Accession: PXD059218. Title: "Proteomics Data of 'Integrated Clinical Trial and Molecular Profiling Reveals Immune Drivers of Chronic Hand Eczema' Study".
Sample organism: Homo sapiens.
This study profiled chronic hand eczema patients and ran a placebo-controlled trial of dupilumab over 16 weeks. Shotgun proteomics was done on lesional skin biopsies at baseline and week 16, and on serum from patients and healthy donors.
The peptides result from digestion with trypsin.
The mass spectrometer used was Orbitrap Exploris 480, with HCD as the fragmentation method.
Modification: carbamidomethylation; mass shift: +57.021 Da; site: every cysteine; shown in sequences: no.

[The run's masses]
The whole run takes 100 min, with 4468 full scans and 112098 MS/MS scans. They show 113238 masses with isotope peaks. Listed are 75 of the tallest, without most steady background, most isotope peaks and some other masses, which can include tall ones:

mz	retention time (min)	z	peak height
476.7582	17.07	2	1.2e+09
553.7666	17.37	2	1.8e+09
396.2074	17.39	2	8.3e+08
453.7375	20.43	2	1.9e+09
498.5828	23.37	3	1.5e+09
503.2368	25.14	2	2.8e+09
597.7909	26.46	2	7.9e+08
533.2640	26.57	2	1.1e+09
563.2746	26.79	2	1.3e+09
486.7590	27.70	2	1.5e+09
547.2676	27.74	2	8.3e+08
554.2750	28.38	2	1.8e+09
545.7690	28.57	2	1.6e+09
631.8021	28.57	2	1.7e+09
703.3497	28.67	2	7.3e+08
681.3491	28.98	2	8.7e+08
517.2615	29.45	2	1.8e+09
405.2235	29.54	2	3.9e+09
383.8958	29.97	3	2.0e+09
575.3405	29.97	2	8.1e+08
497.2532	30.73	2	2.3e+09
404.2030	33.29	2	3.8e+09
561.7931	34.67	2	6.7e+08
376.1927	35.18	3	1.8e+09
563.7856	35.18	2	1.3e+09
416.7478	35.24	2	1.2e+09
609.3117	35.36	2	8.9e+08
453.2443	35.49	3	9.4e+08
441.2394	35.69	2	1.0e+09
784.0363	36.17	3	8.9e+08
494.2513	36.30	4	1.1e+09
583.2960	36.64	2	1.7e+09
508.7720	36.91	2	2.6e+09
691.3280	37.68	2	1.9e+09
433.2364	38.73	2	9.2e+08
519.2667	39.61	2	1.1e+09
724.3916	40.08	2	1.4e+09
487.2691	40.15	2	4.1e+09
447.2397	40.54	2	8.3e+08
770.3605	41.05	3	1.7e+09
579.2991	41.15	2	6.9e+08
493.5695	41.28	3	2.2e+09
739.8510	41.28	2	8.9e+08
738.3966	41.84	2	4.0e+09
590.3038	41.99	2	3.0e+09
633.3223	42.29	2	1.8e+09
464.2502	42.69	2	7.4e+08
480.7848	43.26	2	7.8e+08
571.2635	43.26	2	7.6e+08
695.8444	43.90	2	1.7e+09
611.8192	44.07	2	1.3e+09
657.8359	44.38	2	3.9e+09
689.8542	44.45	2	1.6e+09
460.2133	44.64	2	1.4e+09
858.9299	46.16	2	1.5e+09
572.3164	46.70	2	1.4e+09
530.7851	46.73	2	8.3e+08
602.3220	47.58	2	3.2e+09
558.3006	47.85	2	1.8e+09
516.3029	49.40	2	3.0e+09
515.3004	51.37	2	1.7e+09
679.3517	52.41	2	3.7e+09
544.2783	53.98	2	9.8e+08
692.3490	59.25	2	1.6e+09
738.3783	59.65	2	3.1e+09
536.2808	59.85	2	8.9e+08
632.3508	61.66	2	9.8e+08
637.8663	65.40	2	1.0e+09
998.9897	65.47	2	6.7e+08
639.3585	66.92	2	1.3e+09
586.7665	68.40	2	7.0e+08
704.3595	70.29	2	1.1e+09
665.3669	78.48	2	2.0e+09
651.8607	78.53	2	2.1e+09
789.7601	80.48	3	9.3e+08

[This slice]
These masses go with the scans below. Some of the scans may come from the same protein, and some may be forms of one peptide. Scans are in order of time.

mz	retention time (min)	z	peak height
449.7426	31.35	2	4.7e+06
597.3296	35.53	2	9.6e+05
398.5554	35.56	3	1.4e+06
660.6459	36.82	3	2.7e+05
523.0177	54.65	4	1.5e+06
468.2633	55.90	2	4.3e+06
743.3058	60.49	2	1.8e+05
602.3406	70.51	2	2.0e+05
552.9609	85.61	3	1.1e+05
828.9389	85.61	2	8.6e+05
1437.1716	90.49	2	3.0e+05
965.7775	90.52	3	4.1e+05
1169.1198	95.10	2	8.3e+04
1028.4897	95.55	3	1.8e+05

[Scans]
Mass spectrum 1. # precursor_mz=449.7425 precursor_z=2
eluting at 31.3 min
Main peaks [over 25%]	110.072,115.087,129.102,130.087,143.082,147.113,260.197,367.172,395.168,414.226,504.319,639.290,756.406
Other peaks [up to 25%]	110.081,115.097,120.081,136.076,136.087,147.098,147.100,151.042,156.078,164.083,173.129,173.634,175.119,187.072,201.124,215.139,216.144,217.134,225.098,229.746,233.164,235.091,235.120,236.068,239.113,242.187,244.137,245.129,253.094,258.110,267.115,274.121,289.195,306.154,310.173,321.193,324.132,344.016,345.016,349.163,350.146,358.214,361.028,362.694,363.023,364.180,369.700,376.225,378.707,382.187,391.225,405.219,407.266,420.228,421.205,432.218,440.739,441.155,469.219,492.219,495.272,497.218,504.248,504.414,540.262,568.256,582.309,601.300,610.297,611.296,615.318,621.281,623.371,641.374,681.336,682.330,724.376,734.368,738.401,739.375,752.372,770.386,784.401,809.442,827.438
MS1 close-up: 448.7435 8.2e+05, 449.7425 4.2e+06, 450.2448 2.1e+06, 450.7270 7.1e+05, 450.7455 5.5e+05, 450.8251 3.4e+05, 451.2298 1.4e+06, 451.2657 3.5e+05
What it could be:
1. AADHPFLK (99%)
Labelled peaks: 110.072 is imm. H | 115.087 is a2 | 120.081 is imm. F | 129.102 is y1-H2O | 130.087 is y1-NH3 | 143.082 is b2 | 147.113 is y1 | 187.072 is internal AD | 217.134 is internal PF-CO | 225.098 is internal DH-CO | 235.120 is internal HP | 242.187 is y2-H2O | 245.129 is internal PF | 253.094 is internal DH | 258.110 is b3 | 260.197 is y2 | 321.193 is y5^2 | 324.132 is internal ADH | 350.146 is internal DHP | 358.214 is internal PFL | 367.172 is a4 | 369.700 is y6-H2O^2 | 378.707 is y6^2 | 382.187 is internal HPF | 395.168 is b4 | 405.219 is y7-H2O^2 | 407.266 is y3 | 414.226 is y7^2 | 440.739 is prec-H2O^2 | 492.219 is b5 | 495.272 is internal HPFL | 497.218 is internal DHPF | 504.319 is y4 | 611.296 is a6 | 621.281 is b6-H2O | 639.290 is b6 | 641.374 is y5 | 724.376 is a7 | 734.368 is b7-H2O | 738.401 is y6-H2O | 739.375 is y6-NH3 | 752.372 is b7 | 756.406 is y6 | 827.438 is y7

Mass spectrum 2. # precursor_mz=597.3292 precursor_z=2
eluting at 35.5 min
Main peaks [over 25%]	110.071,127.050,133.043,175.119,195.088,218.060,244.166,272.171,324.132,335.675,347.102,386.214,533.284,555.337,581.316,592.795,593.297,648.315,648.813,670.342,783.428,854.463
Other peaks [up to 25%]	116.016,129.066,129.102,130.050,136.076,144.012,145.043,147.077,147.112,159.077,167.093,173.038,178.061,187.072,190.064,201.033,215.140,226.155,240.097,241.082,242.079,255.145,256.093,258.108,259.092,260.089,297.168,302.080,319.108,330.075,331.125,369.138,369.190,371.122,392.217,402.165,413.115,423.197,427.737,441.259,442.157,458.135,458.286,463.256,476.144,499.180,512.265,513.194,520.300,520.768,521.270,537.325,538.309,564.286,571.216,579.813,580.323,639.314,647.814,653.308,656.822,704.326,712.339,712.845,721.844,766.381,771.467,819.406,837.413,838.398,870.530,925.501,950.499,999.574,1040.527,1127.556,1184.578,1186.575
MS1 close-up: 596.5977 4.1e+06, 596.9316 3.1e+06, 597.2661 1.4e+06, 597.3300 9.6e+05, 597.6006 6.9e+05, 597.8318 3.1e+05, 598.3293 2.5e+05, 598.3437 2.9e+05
What it could be:
1. GHEVTLEALPK (90%)
Labelled peaks: 110.071 is imm. H | 129.102 is y1-H2O | 147.112 is y1 | 167.093 is a2 | 195.088 is b2 | 226.155 is y2-H2O | 244.166 is y2 | 324.132 is b3 | 423.197 is b4 | 766.381 is b7 | 771.467 is y7 | 819.406 is b8-H2O | 837.413 is b8 | 870.530 is y8 | 950.499 is b9 | 999.574 is y9

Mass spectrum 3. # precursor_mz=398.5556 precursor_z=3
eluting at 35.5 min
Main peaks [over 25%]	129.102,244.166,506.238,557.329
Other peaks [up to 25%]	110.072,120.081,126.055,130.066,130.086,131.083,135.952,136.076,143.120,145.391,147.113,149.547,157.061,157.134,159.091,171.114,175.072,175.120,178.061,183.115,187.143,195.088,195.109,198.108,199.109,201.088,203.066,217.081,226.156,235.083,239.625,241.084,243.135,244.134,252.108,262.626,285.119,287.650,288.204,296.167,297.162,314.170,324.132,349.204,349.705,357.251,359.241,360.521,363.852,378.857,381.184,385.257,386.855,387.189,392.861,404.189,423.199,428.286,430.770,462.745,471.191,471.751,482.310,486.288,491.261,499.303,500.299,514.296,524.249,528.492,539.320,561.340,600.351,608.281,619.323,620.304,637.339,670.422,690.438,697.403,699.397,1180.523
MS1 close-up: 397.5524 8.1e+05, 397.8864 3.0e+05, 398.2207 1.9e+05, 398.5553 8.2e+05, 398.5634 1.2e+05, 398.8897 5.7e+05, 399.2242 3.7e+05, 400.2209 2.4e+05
Same neutral mass as scan 2, in a different charge state and at about the same time. The peaks in common include that scan's b2, b3, b4, y1 and y2.
What it could be:
1. GHEVTLEALPK (99%)
Labelled peaks: 110.072 is imm. H | 129.102 is y1-H2O | 130.086 is y1-NH3 | 147.113 is y1 | 195.088 is b2 | 201.088 is internal EA | 226.156 is y2-H2O | 243.135 is internal LE | 244.166 is y2 | 262.626 is b5^2 | 314.170 is internal LEA | 324.132 is b3 | 357.251 is y3 | 423.199 is b4 | 428.286 is y4 | 500.299 is y9^2 | 506.238 is b5-H2O | 524.249 is b5 | 539.320 is y5-H2O | 557.329 is y5 | 619.323 is b6-H2O | 637.339 is b6 | 670.422 is y6

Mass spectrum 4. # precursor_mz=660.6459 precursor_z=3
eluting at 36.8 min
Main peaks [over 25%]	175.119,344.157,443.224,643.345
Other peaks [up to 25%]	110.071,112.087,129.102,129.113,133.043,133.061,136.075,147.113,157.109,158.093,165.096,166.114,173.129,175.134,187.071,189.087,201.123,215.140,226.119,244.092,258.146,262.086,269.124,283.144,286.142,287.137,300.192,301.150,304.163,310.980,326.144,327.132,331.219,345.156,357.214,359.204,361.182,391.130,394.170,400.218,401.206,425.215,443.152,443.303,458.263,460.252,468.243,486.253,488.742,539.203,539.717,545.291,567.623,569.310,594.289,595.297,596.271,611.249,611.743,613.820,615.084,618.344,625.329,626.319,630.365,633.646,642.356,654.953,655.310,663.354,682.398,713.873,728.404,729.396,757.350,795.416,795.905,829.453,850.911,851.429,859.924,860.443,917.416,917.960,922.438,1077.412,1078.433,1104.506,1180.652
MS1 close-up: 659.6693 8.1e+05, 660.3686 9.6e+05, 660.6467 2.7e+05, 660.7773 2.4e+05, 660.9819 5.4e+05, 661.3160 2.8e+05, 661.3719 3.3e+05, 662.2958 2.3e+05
What it could be:
1. M(+15.99)NEYTVHLGSDTLGDRR (99%)
Labelled peaks: 110.071 is imm. H | 112.087 is imm. R-NH3 | 129.113 is imm. R | 136.075 is imm. Y | 157.109 is y1-H2O | 158.093 is y1-NH3 | 166.114 is y2^2 | 175.119 is y1 | 258.146 is internal LGS | 262.086 is b2 | 286.142 is internal LGD | 327.132 is b3-CH4SO | 331.219 is y2 | 359.204 is y6^2 | 391.130 is b3 | 488.742 is y9^2 | 545.291 is y10^2 | 613.820 is y11^2 | 663.354 is y12^2 | 713.873 is y13^2 | 795.416 is y14^2 | 850.911 is y15-H2O^2 | 851.429 is y15-NH3^2 | 859.924 is y15^2

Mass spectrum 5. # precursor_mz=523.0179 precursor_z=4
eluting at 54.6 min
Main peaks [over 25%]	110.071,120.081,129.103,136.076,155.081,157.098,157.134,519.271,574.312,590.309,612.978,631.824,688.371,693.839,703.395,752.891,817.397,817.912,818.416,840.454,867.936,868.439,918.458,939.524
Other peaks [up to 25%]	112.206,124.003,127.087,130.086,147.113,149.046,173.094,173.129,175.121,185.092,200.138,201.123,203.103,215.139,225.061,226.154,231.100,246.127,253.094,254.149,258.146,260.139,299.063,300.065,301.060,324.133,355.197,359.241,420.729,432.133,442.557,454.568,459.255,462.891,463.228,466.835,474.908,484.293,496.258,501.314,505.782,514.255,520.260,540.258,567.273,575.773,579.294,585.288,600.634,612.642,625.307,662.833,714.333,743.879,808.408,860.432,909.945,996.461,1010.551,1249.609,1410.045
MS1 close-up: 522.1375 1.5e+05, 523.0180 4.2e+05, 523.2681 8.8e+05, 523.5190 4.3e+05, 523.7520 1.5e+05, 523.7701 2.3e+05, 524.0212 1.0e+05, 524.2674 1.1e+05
What it could be:
1. PGVTTEEIDHAVHLACIAR (99%)
Labelled peaks: 110.071 is imm. H | 127.087 is a2 | 129.103 is internal GV-CO | 155.081 is b2 | 157.098 is internal GV | 173.129 is internal VT-CO | 175.121 is y1 | 185.092 is internal TT-H2O | 201.123 is internal VT | 203.103 is internal TT | 226.154 is a3 | 231.100 is internal TE | 253.094 is internal DH | 254.149 is b3 | 258.146 is internal GVT | 260.139 is y4^2 | 324.133 is internal DHA | 355.197 is b4 | 359.241 is y3 | 420.729 is y7^2 | 462.891 is b13^3 | 463.228 is b13^3 isotope | 505.782 is y9^2 | 519.271 is y4 | 540.258 is b10^2 | 567.273 is b6-H2O | 574.312 is y10^2 | 575.773 is b11^2 | 585.288 is b6 | 590.309 is y5 | 612.642 is y16^3 | 612.978 is y16^3 isotope | 625.307 is b12^2 | 631.824 is y11^2 | 688.371 is y12^2 | 693.839 is b13^2 | 703.395 is y6 | 714.333 is b7 | 743.879 is y13-H2O^2 | 752.891 is y13^2 | 808.408 is y14-H2O^2 | 840.454 is y7 | 867.936 is y15^2 | 868.439 is y15^2 isotope | 909.945 is y16-NH3^2 | 918.458 is y16^2 | 939.524 is y8 | 1010.551 is y9 | 1249.609 is b12

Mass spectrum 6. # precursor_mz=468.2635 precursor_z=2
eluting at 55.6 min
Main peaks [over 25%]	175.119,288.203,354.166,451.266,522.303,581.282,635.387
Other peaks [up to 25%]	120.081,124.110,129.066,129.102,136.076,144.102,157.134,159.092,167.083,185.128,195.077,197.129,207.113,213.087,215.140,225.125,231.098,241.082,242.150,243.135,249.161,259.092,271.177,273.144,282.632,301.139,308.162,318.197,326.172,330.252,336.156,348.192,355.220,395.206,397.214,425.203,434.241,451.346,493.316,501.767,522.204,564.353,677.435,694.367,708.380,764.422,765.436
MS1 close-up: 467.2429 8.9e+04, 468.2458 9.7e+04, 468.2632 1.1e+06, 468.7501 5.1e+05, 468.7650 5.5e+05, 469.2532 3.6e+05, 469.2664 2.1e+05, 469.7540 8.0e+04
What it could be:
1. EEILYLR (50%)
2. EELLYLR (50%)
These differ only by I and L, which have the same mass.
Labelled peaks, taking the likeliest candidate: 136.076 is imm. Y | 175.119 is y1 | 231.098 is a2 | 241.082 is b2-H2O | 259.092 is b2 | 271.177 is y2-NH3 | 288.203 is y2 | 354.166 is b3-H2O | 434.241 is y3-NH3 | 451.266 is y3 | 564.353 is y4 | 677.435 is y5

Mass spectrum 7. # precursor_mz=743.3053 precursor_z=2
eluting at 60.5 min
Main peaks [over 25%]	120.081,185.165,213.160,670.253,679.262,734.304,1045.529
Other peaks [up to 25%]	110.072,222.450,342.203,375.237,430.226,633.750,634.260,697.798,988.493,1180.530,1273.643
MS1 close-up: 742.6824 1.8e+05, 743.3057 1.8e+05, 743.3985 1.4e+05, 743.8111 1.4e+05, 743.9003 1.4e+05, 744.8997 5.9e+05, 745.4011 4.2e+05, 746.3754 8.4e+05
What it could be: unknown

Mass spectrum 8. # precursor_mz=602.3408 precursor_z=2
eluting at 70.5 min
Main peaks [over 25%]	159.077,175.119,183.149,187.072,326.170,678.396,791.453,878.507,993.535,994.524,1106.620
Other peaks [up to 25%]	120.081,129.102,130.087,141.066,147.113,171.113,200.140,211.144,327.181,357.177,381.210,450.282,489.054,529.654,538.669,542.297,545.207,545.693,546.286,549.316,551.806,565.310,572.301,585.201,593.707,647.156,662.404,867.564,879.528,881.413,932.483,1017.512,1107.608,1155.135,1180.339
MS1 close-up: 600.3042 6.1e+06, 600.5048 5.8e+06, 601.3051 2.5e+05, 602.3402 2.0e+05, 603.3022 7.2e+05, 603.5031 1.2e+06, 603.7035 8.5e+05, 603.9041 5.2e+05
What it could be:
1. PLDSLIDFKR (99%)
Labelled peaks: 120.081 is imm. F | 175.119 is y1 | 183.149 is a2 | 211.144 is b2 | 326.170 is b3 | 450.282 is y3 | 565.310 is y4 | 678.396 is y5 | 878.507 is y7 | 993.535 is y8 | 1106.620 is y9

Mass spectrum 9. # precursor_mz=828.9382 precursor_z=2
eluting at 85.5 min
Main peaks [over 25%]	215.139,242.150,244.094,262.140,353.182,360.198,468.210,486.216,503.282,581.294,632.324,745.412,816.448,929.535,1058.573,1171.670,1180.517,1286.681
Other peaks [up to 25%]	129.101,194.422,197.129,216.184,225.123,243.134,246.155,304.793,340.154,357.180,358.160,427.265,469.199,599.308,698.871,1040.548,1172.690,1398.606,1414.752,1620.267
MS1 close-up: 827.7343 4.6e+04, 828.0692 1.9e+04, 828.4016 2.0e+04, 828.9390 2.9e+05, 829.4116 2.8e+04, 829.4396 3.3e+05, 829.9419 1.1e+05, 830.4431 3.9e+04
What it could be:
1. ELQDLELALEGALDK (99%)
Labelled peaks: 129.101 is y1-H2O | 215.139 is a2 | 225.123 is b2-H2O | 242.150 is internal LQ | 243.134 is b2 | 244.094 is internal QD | 262.140 is y2 | 353.182 is b3-H2O | 358.160 is internal DLE | 468.210 is b4-H2O | 469.199 is b4-NH3 | 486.216 is b4 | 503.282 is y5 | 581.294 is b5-H2O | 599.308 is b5 | 632.324 is y6 | 698.871 is y13-H2O^2 | 745.412 is y7 | 816.448 is y8 | 929.535 is y9 | 1040.548 is y10-H2O | 1058.573 is y10 | 1171.670 is y11 | 1286.681 is y12 | 1414.752 is y13

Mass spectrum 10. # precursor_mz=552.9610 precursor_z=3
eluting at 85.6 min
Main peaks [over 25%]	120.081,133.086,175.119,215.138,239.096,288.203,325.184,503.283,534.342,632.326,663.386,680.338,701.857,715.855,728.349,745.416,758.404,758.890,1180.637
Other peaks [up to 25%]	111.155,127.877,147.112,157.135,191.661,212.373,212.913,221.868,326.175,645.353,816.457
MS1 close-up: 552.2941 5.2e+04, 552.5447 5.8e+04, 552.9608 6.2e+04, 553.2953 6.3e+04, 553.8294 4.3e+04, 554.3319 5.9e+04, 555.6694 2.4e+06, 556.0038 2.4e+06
Same neutral mass as scan 9, at another charge and at about the same time. The peaks in common include scan 9's y5, y6, y7 and y8.
What it could be:
1. ELQDLELALEGALDK (90%)
Labelled peaks: 147.112 is y1 | 215.138 is a2 | 503.283 is y5 | 632.326 is y6 | 728.349 is b6 | 745.416 is y7 | 816.457 is y8

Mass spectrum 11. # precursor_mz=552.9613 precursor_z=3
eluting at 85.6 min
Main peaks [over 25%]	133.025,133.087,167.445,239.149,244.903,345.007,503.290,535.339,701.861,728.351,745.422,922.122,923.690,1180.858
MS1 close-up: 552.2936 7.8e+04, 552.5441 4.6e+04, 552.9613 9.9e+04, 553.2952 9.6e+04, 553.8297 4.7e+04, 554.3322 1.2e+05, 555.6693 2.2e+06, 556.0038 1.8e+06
Same precursor as scan 10 and at about the same time. Recurring here: that scan's b6, y5 and y7.
What it could be:
1. ELQDLELALEGALDK (60%)
Labelled peaks: 503.290 is y5 | 728.351 is b6 | 745.422 is y7

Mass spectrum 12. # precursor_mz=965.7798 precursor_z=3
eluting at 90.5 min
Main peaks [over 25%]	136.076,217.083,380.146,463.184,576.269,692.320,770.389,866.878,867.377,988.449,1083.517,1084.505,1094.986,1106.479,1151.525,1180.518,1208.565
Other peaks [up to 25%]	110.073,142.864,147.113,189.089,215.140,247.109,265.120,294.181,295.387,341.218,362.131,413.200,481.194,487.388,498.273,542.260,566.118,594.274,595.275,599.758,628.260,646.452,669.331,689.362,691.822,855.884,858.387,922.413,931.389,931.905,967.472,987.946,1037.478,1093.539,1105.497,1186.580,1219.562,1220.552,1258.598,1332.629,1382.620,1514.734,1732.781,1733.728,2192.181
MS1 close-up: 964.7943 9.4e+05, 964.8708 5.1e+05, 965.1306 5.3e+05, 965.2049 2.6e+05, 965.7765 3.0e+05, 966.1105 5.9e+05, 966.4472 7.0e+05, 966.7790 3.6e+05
What it could be:
1. TDYTLLDVLEPGSSPSDPTDTGNFGFK and a sodium ion in place of a proton (+21.982 Da), position not fixed by the fragments (90%)
Labelled peaks: 136.076 is imm. Y | 147.113 is y1 | 189.089 is a2 | 215.140 is internal TL | 217.083 is b2 | 247.109 is internal YT-H2O | 265.120 is internal YT | 294.181 is y2 | 362.131 is b3-H2O | 380.146 is b3 | 463.184 is b4-H2O | 481.194 is b4 | 498.273 is y4 | 542.260 is y10^2 | 576.269 is b5-H2O | 594.274 is b5 | 669.331 is y6 | 689.362 is b6-H2O | 691.822 is y13^2 | 770.389 is y7 | 855.884 is y17^2 | 931.389 is y18^2 | 987.946 is y19^2 | 988.449 is y19^2 isotope | 1037.478 is y20^2 | 1083.517 is y10 | 1094.986 is y21^2 | 1151.525 is y22^2 | 1180.518 is y11-H2O | 1258.598 is y24^2 | 1382.620 is y13

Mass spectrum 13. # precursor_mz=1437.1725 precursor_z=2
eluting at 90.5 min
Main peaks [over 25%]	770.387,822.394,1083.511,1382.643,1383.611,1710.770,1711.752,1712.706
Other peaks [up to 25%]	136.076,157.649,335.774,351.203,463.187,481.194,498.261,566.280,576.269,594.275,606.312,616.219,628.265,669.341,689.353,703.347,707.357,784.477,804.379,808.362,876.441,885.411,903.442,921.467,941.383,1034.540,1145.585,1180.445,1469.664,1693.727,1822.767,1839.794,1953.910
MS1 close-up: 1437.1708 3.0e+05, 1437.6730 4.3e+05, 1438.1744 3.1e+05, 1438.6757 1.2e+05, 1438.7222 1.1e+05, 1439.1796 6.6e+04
Against scan 12, the neutral mass is about 21.99 Da lighter. The peaks in common include that scan's b4, b5, y6, y7, y10 and y13.
What it could be:
1. TDYTLLDVLEPGSSPSDPTDTGNFGFK (99%)
Labelled peaks: 136.076 is imm. Y | 351.203 is y3 | 463.187 is b4-H2O | 481.194 is b4 | 566.280 is a5 | 576.269 is b5-H2O | 594.275 is b5 | 669.341 is y6 | 689.353 is b6-H2O | 707.357 is b6 | 770.387 is y7 | 804.379 is b7-H2O | 822.394 is b7 | 885.411 is y8 | 903.442 is b8-H2O | 921.467 is b8 | 1034.540 is b9 | 1083.511 is y10 | 1145.585 is b10-H2O | 1382.643 is y13 | 1469.664 is y14 | 1693.727 is y17-NH3 | 1710.770 is y17 | 1822.767 is y18-NH3 | 1839.794 is y18

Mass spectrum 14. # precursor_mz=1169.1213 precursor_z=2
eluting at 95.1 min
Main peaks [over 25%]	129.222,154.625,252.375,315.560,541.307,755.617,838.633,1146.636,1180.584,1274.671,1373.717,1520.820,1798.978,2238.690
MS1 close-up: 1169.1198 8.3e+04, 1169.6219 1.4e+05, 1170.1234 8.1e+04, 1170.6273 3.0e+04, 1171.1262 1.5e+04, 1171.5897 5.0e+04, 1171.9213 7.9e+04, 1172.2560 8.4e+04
What it could be:
1. EAVGAILYFVGALTELSEAQQK (60%)
Labelled peaks: 541.307 is b6 | 1274.671 is y12 | 1373.717 is y13 | 1520.820 is y14

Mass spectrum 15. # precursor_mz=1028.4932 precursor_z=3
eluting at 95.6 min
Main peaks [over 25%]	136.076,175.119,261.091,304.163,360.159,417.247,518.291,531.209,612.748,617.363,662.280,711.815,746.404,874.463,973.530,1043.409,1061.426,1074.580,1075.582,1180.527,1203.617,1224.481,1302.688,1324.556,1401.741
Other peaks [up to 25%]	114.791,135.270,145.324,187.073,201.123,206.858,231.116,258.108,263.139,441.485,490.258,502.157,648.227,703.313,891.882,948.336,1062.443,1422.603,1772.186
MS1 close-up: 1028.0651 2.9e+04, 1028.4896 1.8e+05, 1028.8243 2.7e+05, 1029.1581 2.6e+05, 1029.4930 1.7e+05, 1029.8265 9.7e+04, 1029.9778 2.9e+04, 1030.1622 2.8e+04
What it could be:
1. EM(+15.99)QDQGENLYVVMEVVETVQEVTLER (99%)
Labelled peaks: 136.076 is imm. Y | 175.119 is y1 | 187.073 is internal GE | 201.123 is internal TV | 231.116 is internal VM | 258.108 is internal QE | 261.091 is internal ME | 263.139 is internal YV | 304.163 is y2 | 360.159 is internal VME | 417.247 is y3 | 502.157 is b4-H2O | 518.291 is y4 | 617.363 is y5 | 648.227 is b5 | 746.404 is y6 | 874.463 is y7 | 948.336 is b8 | 973.530 is y8 | 1043.409 is b9-H2O | 1061.426 is b9 | 1074.580 is y9 | 1075.582 is y9 isotope | 1203.617 is y10 | 1224.481 is b10 | 1302.688 is y11 | 1401.741 is y12 | 1422.603 is b12

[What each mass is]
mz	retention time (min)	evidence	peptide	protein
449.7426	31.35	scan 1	AADHPFLK	GSDMA
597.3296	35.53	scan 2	GHEVTLEALPK	GSDMA
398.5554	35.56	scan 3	GHEVTLEALPK	GSDMA
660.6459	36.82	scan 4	M(+15.99)NEYTVHLGSDTLGDRR	KLK7
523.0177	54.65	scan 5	PGVTTEEIDHAVHLACIAR	METAP1
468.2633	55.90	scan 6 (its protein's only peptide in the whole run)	EEILYLR (I or L uncertain)	ARMH1 (or a close relative) (rests on one peptide)
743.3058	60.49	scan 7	not assigned	-
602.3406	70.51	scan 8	PLDSLIDFKR	GSDMA
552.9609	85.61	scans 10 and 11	ELQDLELALEGALDK	GSDMA
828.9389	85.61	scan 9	ELQDLELALEGALDK	GSDMA
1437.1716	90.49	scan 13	TDYTLLDVLEPGSSPSDPTDTGNFGFK	GSDMA
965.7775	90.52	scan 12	TDYTLLDVLEPGSSPSDPTDTGNFGFK, carrying a sodium ion in place of a proton (+21.982 Da) at an undetermined site	GSDMA
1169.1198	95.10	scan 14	EAVGAILYFVGALTELSEAQQK (uncertain)	GSDMA, if the peptide is right
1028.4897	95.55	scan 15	EM(+15.99)QDQGENLYVVMEVVETVQEVTLER	GSDMA

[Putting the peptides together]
- Scans 1, 2, 3, 8, 9, 10, 12, 13 and 15: 6 peptides of Gasdermin-A (GSDMA, Q96QA5). These scans cover residues 23-32, 56-82, 134-167 and 295-320 of its 445 residues. Scans 11 and 14 may belong here too.